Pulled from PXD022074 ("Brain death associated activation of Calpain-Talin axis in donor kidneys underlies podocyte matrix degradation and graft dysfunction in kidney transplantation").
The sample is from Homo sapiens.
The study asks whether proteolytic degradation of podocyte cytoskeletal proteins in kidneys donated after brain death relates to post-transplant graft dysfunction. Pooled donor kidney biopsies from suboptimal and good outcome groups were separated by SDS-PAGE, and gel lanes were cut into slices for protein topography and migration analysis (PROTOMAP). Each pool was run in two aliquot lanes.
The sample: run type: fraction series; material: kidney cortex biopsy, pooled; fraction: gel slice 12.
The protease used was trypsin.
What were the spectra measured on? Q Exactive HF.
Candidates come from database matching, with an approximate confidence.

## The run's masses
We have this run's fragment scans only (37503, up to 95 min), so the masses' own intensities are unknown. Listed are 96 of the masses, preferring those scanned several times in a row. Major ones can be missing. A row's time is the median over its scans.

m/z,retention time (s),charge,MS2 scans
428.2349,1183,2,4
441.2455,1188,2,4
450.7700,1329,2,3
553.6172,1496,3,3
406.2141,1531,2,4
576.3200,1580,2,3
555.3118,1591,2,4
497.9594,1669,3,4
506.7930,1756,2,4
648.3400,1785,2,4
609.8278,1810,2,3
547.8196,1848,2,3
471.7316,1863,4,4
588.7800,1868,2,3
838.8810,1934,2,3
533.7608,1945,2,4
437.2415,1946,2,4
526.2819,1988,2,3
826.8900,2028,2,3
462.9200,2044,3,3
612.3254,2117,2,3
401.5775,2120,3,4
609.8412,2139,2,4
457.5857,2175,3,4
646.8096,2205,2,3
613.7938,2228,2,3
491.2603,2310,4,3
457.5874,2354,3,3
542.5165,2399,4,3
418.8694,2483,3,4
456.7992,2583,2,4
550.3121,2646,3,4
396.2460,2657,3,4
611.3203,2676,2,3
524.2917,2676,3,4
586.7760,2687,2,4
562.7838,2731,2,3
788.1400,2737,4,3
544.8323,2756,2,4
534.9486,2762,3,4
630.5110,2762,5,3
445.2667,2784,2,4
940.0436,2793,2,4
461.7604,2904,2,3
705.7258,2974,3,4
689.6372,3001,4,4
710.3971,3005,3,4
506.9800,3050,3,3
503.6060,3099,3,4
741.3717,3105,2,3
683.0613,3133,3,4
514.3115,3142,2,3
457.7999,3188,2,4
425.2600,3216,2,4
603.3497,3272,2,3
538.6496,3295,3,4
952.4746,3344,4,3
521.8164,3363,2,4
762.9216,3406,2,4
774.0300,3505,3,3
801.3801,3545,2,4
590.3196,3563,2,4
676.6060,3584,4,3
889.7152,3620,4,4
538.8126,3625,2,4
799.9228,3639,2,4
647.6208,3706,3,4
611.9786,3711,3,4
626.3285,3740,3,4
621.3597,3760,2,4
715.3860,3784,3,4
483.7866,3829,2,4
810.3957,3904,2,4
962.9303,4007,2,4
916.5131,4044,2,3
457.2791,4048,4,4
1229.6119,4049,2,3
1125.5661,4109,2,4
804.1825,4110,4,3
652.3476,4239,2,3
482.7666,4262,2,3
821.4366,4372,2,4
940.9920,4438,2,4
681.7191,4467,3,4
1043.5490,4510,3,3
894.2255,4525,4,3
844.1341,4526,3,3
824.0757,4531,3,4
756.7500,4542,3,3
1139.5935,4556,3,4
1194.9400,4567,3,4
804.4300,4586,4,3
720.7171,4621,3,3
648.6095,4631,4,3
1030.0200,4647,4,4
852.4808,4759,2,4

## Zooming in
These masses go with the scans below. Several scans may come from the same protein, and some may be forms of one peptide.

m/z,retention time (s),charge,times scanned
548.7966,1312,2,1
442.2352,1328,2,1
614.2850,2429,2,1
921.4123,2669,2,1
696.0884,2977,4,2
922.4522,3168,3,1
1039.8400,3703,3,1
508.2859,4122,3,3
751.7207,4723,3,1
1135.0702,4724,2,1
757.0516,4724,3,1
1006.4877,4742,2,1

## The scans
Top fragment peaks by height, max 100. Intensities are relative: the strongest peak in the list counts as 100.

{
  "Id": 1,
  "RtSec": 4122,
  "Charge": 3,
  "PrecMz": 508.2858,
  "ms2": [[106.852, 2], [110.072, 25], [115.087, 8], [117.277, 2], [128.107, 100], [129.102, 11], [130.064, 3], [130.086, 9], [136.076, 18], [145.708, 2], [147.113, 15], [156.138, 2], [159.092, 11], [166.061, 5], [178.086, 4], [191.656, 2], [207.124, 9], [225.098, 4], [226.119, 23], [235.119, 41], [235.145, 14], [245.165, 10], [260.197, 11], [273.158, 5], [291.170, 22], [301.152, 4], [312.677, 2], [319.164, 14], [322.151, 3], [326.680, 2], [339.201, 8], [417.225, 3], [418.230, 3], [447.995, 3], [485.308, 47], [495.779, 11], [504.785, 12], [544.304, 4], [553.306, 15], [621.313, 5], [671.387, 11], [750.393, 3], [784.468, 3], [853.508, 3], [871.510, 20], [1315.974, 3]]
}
Explained peaks: 147.113 (y1 +K), 260.197 (y2 +I), 485.308 (y4 +PQ), 671.387 (y5 +W), 784.468 (y6 +L), 871.510 (y7 +S), 504.785 (y8++ +H), 553.306 (y9++ +P), 319.164 (b2 +[+42.0106]-LY), 418.230 (b3 +V), 326.680 (b5++ +PH), 129.102 (y1-H2O), 130.086 (y1-NH3), 853.508 (y7-H2O), 495.779 (y8-H2O++), 544.304 (y9-H2O++), 301.152 (b2-H2O), 128.107 (a1), 291.170 (a2), 207.124 (PH-CO internal), 225.098 (HS internal), 226.119 (PQ internal), 235.119 (PH internal), 322.151 (PHS internal), 339.201 (PQI internal), 621.313 (PHSLW internal), 110.072 (immonium H), 136.076 (immonium Y), 159.092 (immonium W)
Assignment: [+42.0106]-LYVPHSLWPQIK - fairly high

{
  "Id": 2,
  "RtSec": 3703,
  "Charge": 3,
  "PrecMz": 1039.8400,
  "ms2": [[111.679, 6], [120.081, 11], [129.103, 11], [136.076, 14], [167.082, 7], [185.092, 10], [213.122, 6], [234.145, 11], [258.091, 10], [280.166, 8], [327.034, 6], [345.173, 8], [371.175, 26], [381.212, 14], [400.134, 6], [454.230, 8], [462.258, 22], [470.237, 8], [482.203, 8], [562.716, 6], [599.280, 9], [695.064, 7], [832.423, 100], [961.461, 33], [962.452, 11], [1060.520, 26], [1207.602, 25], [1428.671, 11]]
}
Explained peaks: 234.145 (y2 +SK), 462.258 (y4 +VE), 832.423 (y7 +PC[+57.0215]I), 961.461 (y8 +E), 1060.520 (y9 +V), 1207.602 (y10 +F), 129.103 (y1-H2O), 345.173 (y3-H2O), 454.230 (b5-H2O), 167.082 (SP-H2O internal), 185.092 (SP internal), 258.091 (PC[+57.0215] internal), 371.175 (PC[+57.0215]I internal), 120.081 (immonium F), 136.076 (immonium Y)
Assignment: SSPSLTILAGGKC[+57.0215]DDSVGYFVEPC[+57.0215]IVESK at M+2 - low

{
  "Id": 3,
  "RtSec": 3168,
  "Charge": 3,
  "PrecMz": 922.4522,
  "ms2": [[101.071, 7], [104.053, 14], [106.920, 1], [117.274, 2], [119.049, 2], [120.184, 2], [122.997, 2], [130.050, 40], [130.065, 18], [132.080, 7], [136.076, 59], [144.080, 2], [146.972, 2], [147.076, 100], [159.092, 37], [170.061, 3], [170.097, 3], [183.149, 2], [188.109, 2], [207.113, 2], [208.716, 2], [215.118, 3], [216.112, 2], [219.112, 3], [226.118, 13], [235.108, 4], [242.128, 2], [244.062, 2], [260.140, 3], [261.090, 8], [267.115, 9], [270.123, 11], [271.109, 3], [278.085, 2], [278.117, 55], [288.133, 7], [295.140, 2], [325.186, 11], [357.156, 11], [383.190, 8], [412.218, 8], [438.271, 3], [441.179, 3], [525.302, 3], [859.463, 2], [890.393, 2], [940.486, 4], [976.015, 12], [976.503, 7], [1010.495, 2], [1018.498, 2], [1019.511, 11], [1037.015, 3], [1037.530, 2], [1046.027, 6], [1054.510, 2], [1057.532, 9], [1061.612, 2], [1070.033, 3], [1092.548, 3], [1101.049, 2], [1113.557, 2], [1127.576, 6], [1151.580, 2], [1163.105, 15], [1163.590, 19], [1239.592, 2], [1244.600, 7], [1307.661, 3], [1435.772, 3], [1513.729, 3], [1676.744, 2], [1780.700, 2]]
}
Explained peaks: 147.076 (y1 +Q), 278.117 (y2 +M), 441.179 (y3 +Y), 1239.592 (y21++), 288.133 (b2 +WT), 1307.661 (b11), 1435.772 (b12 +K), 1046.027 (b18++), 1127.576 (b19++ +Y), 1163.105 (b20++ +A), 1244.600 (b21++ +Y), 130.050 (y1-NH3), 261.090 (y2-NH3), 270.123 (b2-H2O), 357.156 (b3-H2O), 1037.015 (b18-H2O++), 1037.530 (b18-NH3++), 260.140 (a2), 207.113 (YA-CO internal), 226.118 (PQ internal), 235.108 (YA internal), 325.186 (PQV internal), 383.190 (PLGD internal), 412.218 (SPQV internal), 438.271 (PQVI internal), 101.071 (immonium Q), 104.053 (immonium M), 136.076 (immonium Y), 159.092 (immonium W)
Assignment: WTSPQVIKETHKPLGDWSYAYMQ - fairly high

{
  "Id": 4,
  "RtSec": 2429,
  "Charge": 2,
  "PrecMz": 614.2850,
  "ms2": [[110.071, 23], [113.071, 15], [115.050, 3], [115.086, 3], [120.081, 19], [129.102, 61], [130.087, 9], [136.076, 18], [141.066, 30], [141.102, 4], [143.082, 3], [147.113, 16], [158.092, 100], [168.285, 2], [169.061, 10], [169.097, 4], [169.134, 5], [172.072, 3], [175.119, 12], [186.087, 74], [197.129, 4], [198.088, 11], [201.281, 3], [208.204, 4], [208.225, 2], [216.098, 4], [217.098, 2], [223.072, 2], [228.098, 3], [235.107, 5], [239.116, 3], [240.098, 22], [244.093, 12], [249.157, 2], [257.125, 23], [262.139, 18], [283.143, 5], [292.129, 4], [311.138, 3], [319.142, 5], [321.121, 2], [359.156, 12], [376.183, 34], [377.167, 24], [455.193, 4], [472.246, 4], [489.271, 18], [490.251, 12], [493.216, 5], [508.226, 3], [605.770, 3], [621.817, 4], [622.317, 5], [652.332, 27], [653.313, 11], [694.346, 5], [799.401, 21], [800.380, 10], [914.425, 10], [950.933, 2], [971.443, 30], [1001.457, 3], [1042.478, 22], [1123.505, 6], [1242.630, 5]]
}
Explained peaks: 147.113 (y1 +K), 262.139 (y2 +D), 376.183 (y3 +N), 489.271 (y4 +I), 652.332 (y5 +Y), 799.401 (y6 +F), 914.425 (y7 +N[+0.9840]), 971.443 (y8 +G), 1042.478 (y9 +A), 186.087 (b2 +NA), 257.125 (b3 +A), 129.102 (y1-H2O), 130.087 (y1-NH3), 359.156 (y3-NH3), 169.061 (b2-NH3), 239.116 (b3-H2O), 240.098 (b3-NH3), 158.092 (a2), 605.770 (prec-NH3++), 115.086 (AA-CO internal), 143.082 (AA internal), 244.093 (AGN[+0.9840] internal), 283.143 (FY-CO internal), 311.138 (FY internal), 120.081 (immonium F), 136.076 (immonium Y)
Assignment: NAAGN[+0.9840]FYINDK - medium or NAAGNFYIN[+0.9840]DK - very low
Same sequence; the site is what is uncertain.

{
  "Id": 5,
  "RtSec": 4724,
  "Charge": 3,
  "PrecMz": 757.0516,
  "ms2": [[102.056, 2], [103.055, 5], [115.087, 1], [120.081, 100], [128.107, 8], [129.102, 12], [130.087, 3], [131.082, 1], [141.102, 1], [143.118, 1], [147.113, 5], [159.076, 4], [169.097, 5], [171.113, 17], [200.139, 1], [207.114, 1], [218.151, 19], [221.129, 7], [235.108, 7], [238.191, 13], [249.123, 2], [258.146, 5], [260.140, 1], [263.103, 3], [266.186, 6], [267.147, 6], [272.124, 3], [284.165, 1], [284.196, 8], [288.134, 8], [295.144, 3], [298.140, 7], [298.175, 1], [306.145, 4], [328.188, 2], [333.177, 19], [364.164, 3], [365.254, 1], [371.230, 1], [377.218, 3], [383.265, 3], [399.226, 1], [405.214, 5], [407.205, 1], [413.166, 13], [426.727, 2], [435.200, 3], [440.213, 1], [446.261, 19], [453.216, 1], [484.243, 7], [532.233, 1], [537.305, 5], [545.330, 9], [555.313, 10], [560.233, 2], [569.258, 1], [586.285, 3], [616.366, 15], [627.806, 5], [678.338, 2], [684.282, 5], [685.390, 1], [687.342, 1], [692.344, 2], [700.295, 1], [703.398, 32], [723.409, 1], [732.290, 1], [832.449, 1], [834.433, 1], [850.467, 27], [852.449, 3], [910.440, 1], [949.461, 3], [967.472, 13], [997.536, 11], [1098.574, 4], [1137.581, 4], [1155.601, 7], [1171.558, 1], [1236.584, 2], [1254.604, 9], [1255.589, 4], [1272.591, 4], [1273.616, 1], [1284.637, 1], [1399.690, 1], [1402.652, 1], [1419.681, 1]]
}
Explained peaks: 147.113 (y1 +K), 218.151 (y2 +A), 333.177 (y3 +D), 446.261 (y4 +I), 545.330 (y5 +V), 616.366 (y6 +A), 703.398 (y7 +S), 850.467 (y8 +F), 997.536 (y9 +F), 1098.574 (y10 +T), 1155.601 (y11 +G), 284.196 (b2 +[+42.0106]-IK), 383.265 (b3 +V), 555.313 (b5 +GD), 723.409 (b7 +PA), 852.449 (b8 +E), 426.727 (b8++), 967.472 (b9 +D), 484.243 (b9++), 1171.558 (b11 +FG), 586.285 (b11++), 1419.681 (b13 +TF), 129.102 (y1-H2O), 130.087 (y1-NH3), 200.139 (y2-H2O), 685.390 (y7-H2O), 832.449 (y8-H2O), 1399.690 (y13-H2O), 266.186 (b2-H2O), 365.254 (b3-H2O), 537.305 (b5-H2O), 834.433 (b8-H2O), 949.461 (b9-H2O), 1254.604 (b12-H2O), 1255.589 (b12-NH3), 627.806 (b12-H2O++), 1402.652 (b13-NH3), 128.107 (a1), 131.082 (GT-CO internal), 141.102 (PA-CO internal), 143.118 (AV-CO internal), 159.076 (GT internal), 169.097 (PA internal), 171.113 (AV internal), 207.114 (FS-CO internal), 221.129 (TF-CO internal), 235.108 (FS internal), 249.123 (TF internal), 258.146 (SAV internal), 263.103 (DF internal), 267.147 (FF-CO internal), 272.124 (VGD internal), 288.134 (FGT-H2O internal), 295.144 (FF internal), 298.140 (PAE internal), 306.145 (FGT internal), 328.188 (VID internal), 371.230 (SAVI internal), 399.226 (AVID internal), 405.214 (FSAV internal), 413.166 (DPAE internal), 453.216 (FGTF internal), 560.233 (PAEDF internal), 102.056 (immonium E), 120.081 (immonium F)
Assignment: [+42.0106]-IKVGDPAEDFGTFFSAVIDAK - fairly high

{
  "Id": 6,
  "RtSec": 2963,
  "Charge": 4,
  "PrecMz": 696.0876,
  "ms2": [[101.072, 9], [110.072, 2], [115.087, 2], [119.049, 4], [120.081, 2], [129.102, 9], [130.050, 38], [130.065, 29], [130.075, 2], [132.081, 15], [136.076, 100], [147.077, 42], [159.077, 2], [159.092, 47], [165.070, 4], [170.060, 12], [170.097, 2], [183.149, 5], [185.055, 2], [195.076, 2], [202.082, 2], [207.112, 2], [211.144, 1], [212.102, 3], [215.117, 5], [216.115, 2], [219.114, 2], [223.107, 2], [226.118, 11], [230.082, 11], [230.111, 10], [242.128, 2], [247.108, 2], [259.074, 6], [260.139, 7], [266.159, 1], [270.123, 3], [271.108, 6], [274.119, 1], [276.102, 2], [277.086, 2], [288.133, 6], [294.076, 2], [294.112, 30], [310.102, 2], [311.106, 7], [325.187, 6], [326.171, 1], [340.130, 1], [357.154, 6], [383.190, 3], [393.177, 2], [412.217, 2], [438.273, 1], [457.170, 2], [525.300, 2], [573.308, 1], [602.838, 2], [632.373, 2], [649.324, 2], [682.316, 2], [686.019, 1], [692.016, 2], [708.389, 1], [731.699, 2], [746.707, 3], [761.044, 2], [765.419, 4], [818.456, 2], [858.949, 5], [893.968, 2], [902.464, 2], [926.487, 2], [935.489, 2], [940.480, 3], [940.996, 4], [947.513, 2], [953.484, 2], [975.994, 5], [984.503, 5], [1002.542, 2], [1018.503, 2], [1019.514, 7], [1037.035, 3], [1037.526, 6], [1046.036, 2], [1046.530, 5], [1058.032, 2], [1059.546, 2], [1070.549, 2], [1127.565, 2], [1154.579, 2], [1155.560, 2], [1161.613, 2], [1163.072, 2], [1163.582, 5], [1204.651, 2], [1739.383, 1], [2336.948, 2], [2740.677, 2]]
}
Compared with scan 3, this peptide measures about 15.99 Da heavier. Shared peaks include scan 3's b2, b18++, b19++ and y1. Moved by the same mass: that scan's y2 to 294.112, y3 to 457.170.
Explained peaks: 147.077 (y1 +Q), 294.112 (y2 +M[+15.9949]), 457.170 (y3 +Y), 1155.560 (y19++), 288.133 (b2 +WT), 1046.036 (b18++), 1127.565 (b19++ +Y), 1163.072 (b20++ +A), 130.050 (y1-NH3), 230.111 (y2-CH4SO), 276.102 (y2-H2O), 277.086 (y2-NH3), 393.177 (y3-CH4SO), 270.123 (b2-H2O), 357.154 (b3-H2O), 682.316 (b6-NH3), 1037.035 (b18-H2O++), 1037.526 (b18-NH3++), 1154.579 (b20-NH3++), 260.139 (a2), 183.149 (PL-CO internal), 211.144 (PL internal), 226.118 (PQ internal), 266.159 (HK internal), 274.119 (WS internal), 311.106 (YM[+15.9949] internal), 325.187 (PQV internal), 383.190 (PLGD internal), 412.217 (SPQV internal), 101.072 (immonium Q), 110.072 (immonium H), 136.076 (immonium Y), 159.092 (immonium W), 1046.530 (b18++ 13C), 1163.582 (b20++ 13C)
Assignment: WTSPQVIKETHKPLGDWSYAYM[+15.9949]Q - fairly high

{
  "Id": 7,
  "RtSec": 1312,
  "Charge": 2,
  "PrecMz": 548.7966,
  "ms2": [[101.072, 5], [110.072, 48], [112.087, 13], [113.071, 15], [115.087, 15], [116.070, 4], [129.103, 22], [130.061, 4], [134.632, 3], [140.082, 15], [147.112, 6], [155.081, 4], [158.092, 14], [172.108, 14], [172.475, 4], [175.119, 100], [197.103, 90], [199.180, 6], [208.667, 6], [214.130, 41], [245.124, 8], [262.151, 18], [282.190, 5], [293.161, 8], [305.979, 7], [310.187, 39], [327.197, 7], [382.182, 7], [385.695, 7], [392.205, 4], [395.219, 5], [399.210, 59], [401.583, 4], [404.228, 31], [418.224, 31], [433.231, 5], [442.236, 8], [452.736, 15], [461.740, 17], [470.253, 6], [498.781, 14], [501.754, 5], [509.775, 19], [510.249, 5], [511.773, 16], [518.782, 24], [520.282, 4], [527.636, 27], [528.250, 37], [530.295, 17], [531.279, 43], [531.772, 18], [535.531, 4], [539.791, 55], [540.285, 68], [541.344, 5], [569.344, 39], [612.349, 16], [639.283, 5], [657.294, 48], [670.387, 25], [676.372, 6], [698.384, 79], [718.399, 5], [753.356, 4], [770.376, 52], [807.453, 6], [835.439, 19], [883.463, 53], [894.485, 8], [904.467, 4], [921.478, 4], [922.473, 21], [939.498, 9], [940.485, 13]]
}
Explained peaks: 175.119 (y1 +R), 262.151 (y2 +S), 399.210 (y3 +H), 528.250 (y4 +E), 657.294 (y5 +E), 770.376 (y6 +L), 385.695 (y6++), 883.463 (y7 +L), 442.236 (y7++), 520.282 (y8++ +R), 214.130 (b2 +GR), 569.344 (b5 +LLE), 698.384 (b6 +E), 835.439 (b7 +H), 418.224 (b7++), 922.473 (b8 +S), 461.740 (b8++), 158.092 (y1-NH3), 245.124 (y2-NH3), 382.182 (y3-NH3), 639.283 (y5-H2O), 753.356 (y6-NH3), 433.231 (y7-H2O++), 511.773 (y8-NH3++), 197.103 (b2-NH3), 310.187 (b3-NH3), 904.467 (b8-H2O), 452.736 (b8-H2O++), 541.344 (a5), 670.387 (a6), 894.485 (a8), 539.791 (prec-H2O++), 540.285 (prec-NH3++), 110.072 (immonium H), 112.087 (immonium R-NH3)
Assignment: GRLLEEHSR - high

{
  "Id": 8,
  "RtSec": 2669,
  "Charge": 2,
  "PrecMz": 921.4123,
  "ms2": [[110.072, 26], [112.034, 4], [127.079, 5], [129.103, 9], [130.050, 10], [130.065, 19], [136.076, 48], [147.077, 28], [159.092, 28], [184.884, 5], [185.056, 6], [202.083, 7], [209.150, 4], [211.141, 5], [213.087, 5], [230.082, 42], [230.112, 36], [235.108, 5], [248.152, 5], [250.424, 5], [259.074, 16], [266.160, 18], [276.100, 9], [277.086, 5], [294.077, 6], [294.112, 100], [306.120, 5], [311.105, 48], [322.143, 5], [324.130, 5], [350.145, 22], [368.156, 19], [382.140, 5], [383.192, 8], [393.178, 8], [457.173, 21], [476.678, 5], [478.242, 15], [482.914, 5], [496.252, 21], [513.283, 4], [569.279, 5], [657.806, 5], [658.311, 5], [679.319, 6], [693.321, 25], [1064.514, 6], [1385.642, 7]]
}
Against scan 6, the neutral mass is about 939.51 Da lighter. Recurring here: scan 6's y1, y2 and y3. Moved by the same mass, divided by the ion's charge: scan 6's b19++ to 657.806 (b11++ here), b20++ to 693.321 (b12++ here).
Explained peaks: 147.077 (y1 +Q), 294.112 (y2 +M[+15.9949]), 457.173 (y3 +Y), 368.156 (b3 +ETH), 496.252 (b4 +K), 1064.514 (b9), 657.806 (b11++ +SY), 1385.642 (b12 +A), 693.321 (b12++), 130.050 (y1-NH3), 230.112 (y2-CH4SO), 276.100 (y2-H2O), 277.086 (y2-NH3), 393.178 (y3-CH4SO), 213.087 (b2-H2O), 350.145 (b3-H2O), 478.242 (b4-H2O), 235.108 (YA internal), 266.160 (HK internal), 311.105 (YM[+15.9949] internal), 382.140 (AYM[+15.9949] internal), 383.192 (PLGD internal), 110.072 (immonium H), 136.076 (immonium Y), 159.092 (immonium W), 658.311 (b11++ 13C)
Assignment: ETHKPLGDWSYAYM[+15.9949]Q - high

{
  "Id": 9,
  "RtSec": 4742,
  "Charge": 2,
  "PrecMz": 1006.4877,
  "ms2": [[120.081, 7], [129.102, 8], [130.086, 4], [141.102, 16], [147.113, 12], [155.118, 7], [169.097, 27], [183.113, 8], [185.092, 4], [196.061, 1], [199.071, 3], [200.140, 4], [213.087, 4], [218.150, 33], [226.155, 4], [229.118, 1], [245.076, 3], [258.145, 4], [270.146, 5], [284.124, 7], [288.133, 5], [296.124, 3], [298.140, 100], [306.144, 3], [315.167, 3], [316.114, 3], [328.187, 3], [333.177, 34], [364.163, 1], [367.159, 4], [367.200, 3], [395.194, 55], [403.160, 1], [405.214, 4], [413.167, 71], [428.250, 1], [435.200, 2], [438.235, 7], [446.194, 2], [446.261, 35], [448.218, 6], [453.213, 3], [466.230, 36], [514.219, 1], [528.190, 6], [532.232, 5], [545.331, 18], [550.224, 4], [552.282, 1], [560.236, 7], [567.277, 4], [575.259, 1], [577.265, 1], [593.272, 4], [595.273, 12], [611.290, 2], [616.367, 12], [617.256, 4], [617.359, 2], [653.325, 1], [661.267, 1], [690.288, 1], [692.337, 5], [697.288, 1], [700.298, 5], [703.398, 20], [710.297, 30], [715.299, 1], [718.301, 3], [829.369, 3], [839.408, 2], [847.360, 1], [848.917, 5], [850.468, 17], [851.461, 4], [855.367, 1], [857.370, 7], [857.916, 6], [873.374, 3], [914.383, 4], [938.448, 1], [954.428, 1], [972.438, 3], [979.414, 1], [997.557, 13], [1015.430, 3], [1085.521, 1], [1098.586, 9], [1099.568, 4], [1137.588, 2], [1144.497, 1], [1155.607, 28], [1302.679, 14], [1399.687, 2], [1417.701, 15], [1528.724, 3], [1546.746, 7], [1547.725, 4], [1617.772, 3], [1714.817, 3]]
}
Relative to scan 5, the neutral mass is about 257.17 Da lighter. Recurring here: that scan's y3, y4, y5, y6, y7, y8, y10 and y11. Moved by the same mass: that scan's b5 to 298.140 (b3 here), b7 to 466.230 (b5 here), b8 to 595.273 (b6 here), b9 to 710.297 (b7 here), b11 to 914.383 (b9 here).
Explained peaks: 147.113 (y1 +K), 218.150 (y2 +A), 333.177 (y3 +D), 446.261 (y4 +I), 545.331 (y5 +V), 616.367 (y6 +A), 703.398 (y7 +S), 850.468 (y8 +F), 1098.586 (y10 +TF), 1155.607 (y11 +G), 1302.679 (y12 +F), 1417.701 (y13 +D), 1546.746 (y14 +E), 1617.772 (y15 +A), 1714.817 (y16 +P), 857.916 (y16++), 183.113 (b2 +[+26.0157]-VG), 298.140 (b3 +D), 395.194 (b4 +P), 466.230 (b5 +A), 595.273 (b6 +E), 710.297 (b7 +D), 857.370 (b8 +F), 914.383 (b9 +G), 1015.430 (b10 +T), 129.102 (y1-H2O), 130.086 (y1-NH3), 200.140 (y2-H2O), 315.167 (y3-H2O), 428.250 (y4-H2O), 1137.588 (y11-H2O), 1399.687 (y13-H2O), 1528.724 (y14-H2O), 848.917 (y16-H2O++), 448.218 (b5-H2O), 577.265 (b6-H2O), 1144.497 (b11-H2O), 155.118 (a2), 270.146 (a3), 367.200 (a4), 438.235 (a5), 567.277 (a6), 829.369 (a8), 141.102 (PA-CO internal), 169.097 (PA internal), 185.092 (DP-CO internal), 213.087 (DP internal), 229.118 (ID internal), 245.076 (ED internal), 258.145 (SAV internal), 284.124 (DPA internal), 288.133 (FGT-H2O internal), 306.144 (FGT internal), 316.114 (AED internal), 328.187 (VID internal), 405.214 (FSAV internal), 413.167 (DPAE internal), 453.213 (FGTF internal), 560.236 (PAEDF internal), 617.256 (PAEDFG internal), 120.081 (immonium F)
Assignment: [+26.0157]-VGDPAEDFGTFFSAVIDAK - fairly high

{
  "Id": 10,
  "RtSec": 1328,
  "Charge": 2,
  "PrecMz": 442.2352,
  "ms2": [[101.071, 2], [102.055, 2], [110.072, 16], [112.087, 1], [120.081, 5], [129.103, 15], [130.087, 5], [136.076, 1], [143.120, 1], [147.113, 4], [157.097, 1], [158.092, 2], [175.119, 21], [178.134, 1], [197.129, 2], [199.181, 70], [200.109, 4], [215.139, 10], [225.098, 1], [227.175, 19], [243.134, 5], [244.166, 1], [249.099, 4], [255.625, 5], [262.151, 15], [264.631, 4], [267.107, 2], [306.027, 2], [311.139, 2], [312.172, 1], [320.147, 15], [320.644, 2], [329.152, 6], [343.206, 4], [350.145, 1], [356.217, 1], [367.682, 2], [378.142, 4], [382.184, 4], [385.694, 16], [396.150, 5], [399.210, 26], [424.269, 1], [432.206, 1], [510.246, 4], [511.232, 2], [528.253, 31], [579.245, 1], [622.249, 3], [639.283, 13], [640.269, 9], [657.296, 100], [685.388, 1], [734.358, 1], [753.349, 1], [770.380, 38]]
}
Against scan 7, the neutral mass is about 213.12 Da lighter. Shared peaks include that scan's y1, y2, y3, y4, y5, y6 and y6++. Shifted by that mass: scan 7's b5 to 356.217 (b3 here).
Explained peaks: 175.119 (y1 +R), 262.151 (y2 +S), 399.210 (y3 +H), 528.253 (y4 +E), 264.631 (y4++), 657.296 (y5 +E), 329.152 (y5++), 770.380 (y6 +L), 385.694 (y6++), 227.175 (b2 +LL), 356.217 (b3 +E), 158.092 (y1-NH3), 382.184 (y3-NH3), 510.246 (y4-H2O), 511.232 (y4-NH3), 255.625 (y4-H2O++), 639.283 (y5-H2O), 640.269 (y5-NH3), 320.147 (y5-H2O++), 753.349 (y6-NH3), 199.181 (a2), 215.139 (LE-CO internal), 225.098 (HS internal), 243.134 (LE internal), 249.099 (EH-H2O internal), 267.107 (EH internal), 378.142 (EEH-H2O internal), 396.150 (EEH internal), 102.055 (immonium E), 110.072 (immonium H), 112.087 (immonium R-NH3)
Assignment: LLEEHSR - high

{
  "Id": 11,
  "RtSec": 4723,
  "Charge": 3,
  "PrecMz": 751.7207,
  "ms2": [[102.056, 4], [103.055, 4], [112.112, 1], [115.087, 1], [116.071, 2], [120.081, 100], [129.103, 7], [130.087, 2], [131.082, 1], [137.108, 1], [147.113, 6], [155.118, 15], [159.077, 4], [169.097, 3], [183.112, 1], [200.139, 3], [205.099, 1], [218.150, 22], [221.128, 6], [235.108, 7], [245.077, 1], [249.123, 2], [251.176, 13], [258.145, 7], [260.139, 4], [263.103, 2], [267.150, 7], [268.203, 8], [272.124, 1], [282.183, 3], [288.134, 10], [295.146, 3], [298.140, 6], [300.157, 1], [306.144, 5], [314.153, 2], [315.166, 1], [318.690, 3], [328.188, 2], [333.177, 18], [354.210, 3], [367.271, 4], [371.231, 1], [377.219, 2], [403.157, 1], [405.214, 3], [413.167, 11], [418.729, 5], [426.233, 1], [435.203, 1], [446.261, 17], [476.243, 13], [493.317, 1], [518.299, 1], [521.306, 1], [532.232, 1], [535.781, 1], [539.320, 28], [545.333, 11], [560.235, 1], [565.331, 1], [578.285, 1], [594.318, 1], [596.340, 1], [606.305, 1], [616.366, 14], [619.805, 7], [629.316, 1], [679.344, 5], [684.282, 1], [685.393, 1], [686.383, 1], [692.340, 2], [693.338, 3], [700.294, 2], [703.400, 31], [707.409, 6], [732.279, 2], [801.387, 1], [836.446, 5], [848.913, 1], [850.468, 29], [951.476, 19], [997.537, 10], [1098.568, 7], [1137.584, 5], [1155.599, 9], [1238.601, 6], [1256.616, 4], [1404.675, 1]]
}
Relative to scan 9, this peptide measures about 241.18 Da heavier. The peaks in common include that scan's y2, y3, y4, y5, y6, y7, y8 and y11. Shifted by that mass: scan 9's b3 to 539.320 (b5 here), b5 to 707.409 (b7 here), b6 to 836.446 (b8 here), b7 to 951.476 (b9 here), b10 to 1256.616 (b12 here).
Explained peaks: 147.113 (y1 +K), 218.150 (y2 +A), 333.177 (y3 +D), 446.261 (y4 +I), 545.333 (y5 +V), 616.366 (y6 +A), 703.400 (y7 +S), 850.468 (y8 +F), 997.537 (y9 +F), 1155.599 (y11 +GT), 268.203 (b2 +[+26.0157]-IK), 367.271 (b3 +V), 539.320 (b5 +GD), 318.690 (b6++ +P), 707.409 (b7 +A), 354.210 (b7++), 836.446 (b8 +E), 418.729 (b8++), 951.476 (b9 +D), 476.243 (b9++), 578.285 (b11++ +FG), 1256.616 (b12 +T), 129.103 (y1-H2O), 130.087 (y1-NH3), 200.139 (y2-H2O), 315.166 (y3-H2O), 685.393 (y7-H2O), 848.913 (y16-H2O++), 251.176 (b2-NH3), 521.306 (b5-H2O), 1238.601 (b12-H2O), 619.805 (b12-H2O++), 693.338 (b13-H2O++), 112.112 (a1), 131.082 (GT-CO internal), 159.077 (GT internal), 169.097 (PA internal), 205.099 (FG internal), 221.128 (TF-CO internal), 235.108 (FS internal), 245.077 (ED internal), 249.123 (TF internal), 258.145 (SAV internal), 263.103 (DF internal), 267.150 (FF-CO internal), 272.124 (VGD internal), 288.134 (FGT-H2O internal), 295.146 (FF internal), 298.140 (PAE internal), 300.157 (IDA internal), 306.144 (FGT internal), 328.188 (VID internal), 371.231 (SAVI internal), 405.214 (FSAV internal), 413.167 (DPAE internal), 560.235 (PAEDF internal), 102.056 (immonium E), 120.081 (immonium F)
Assignment: [+26.0157]-IKVGDPAEDFGTFFSAVIDAK - fairly high

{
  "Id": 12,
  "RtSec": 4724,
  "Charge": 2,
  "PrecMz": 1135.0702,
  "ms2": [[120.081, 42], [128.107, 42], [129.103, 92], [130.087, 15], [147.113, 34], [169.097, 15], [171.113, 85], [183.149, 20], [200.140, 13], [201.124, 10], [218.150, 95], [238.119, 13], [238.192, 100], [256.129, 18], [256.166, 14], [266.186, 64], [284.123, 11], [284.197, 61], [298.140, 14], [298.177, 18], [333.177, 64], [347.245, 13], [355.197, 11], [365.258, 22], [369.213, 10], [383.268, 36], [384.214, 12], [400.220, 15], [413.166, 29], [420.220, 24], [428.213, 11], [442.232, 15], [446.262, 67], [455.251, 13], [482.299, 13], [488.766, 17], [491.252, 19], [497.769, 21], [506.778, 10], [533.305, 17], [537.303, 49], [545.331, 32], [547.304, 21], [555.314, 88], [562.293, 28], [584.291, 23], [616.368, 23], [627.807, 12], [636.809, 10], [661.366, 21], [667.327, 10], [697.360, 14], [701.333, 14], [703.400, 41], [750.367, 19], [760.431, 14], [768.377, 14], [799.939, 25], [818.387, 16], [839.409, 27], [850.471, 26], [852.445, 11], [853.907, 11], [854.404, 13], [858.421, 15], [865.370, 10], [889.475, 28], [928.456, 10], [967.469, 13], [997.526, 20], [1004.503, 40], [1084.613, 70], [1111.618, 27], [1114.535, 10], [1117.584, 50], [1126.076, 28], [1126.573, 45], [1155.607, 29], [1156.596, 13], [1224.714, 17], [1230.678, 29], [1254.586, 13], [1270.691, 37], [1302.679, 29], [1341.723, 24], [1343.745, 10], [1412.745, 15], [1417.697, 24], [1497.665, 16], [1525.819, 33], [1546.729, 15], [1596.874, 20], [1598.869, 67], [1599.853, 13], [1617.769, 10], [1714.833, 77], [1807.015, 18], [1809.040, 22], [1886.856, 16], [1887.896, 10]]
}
Same neutral mass as scan 5, in a different charge state and at about the same time. Recurring here: scan 5's y3, y4, y5, y6, y7, y8, y9 and y11.
Explained peaks: 147.113 (y1 +K), 218.150 (y2 +A), 333.177 (y3 +D), 446.262 (y4 +I), 545.331 (y5 +V), 616.368 (y6 +A), 703.400 (y7 +S), 850.471 (y8 +F), 997.526 (y9 +F), 1155.607 (y11 +GT), 1302.679 (y12 +F), 1417.697 (y13 +D), 1546.729 (y14 +E), 1617.769 (y15 +A), 1714.833 (y16 +P), 284.197 (b2 +[+42.0106]-IK), 383.268 (b3 +V), 555.314 (b5 +GD), 852.445 (b8 +PAE), 967.469 (b9 +D), 1114.535 (b10 +F), 636.809 (b12++ +GT), 129.103 (y1-H2O), 130.087 (y1-NH3), 200.140 (y2-H2O), 201.124 (y2-NH3), 266.186 (b2-H2O), 365.258 (b3-H2O), 537.303 (b5-H2O), 1254.586 (b12-H2O), 627.807 (b12-H2O++), 701.333 (b13-H2O++), 818.387 (b15-H2O++), 853.907 (b16-H2O++), 854.404 (b16-NH3++), 128.107 (a1), 1126.076 (prec-H2O++), 1126.573 (prec-NH3++), 169.097 (PA internal), 171.113 (AV internal), 284.123 (DPA internal), 298.140 (PAE internal), 400.220 (KVGD internal), 413.166 (DPAE internal), 120.081 (immonium F)
Assignment: [+42.0106]-IKVGDPAEDFGTFFSAVIDAK - fairly high

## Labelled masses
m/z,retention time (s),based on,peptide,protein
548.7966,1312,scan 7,GRLLEEHSR,ALDH4A1
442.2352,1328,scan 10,LLEEHSR,ALDH4A1
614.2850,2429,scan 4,NAAGN[+0.9840]FYINDK (site uncertain),ALDH4A1
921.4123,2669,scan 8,ETHKPLGDWSYAYM[+15.9949]Q,ALDH4A1
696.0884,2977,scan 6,WTSPQVIKETHKPLGDWSYAYM[+15.9949]Q,ALDH4A1
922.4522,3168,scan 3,WTSPQVIKETHKPLGDWSYAYMQ,ALDH4A1
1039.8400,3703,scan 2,SSPSLTILAGGKC[+57.0215]DDSVGYFVEPC[+57.0215]IVESK at M+2 (uncertain),"ALDH4A1, if the peptide is right"
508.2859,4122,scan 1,[+42.0106]-LYVPHSLWPQIK,ALDH4A1
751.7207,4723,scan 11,[+26.0157]-IKVGDPAEDFGTFFSAVIDAK,ALDH4A1
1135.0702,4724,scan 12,[+42.0106]-IKVGDPAEDFGTFFSAVIDAK,ALDH4A1
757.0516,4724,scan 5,[+42.0106]-IKVGDPAEDFGTFFSAVIDAK,ALDH4A1
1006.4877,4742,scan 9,[+26.0157]-VGDPAEDFGTFFSAVIDAK,ALDH4A1

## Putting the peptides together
- Scans 1, 3, 4, 5, 6, 7, 8, 9, 10, 11 and 12: 8 peptides of Delta-1-pyrroline-5-carboxylate dehydrogenase, mitochondrial (ALDH4A1, P30038). These scans cover residues 354-395, 499-509 and 541-563 of its 563 residues. Scan 2 may belong here too.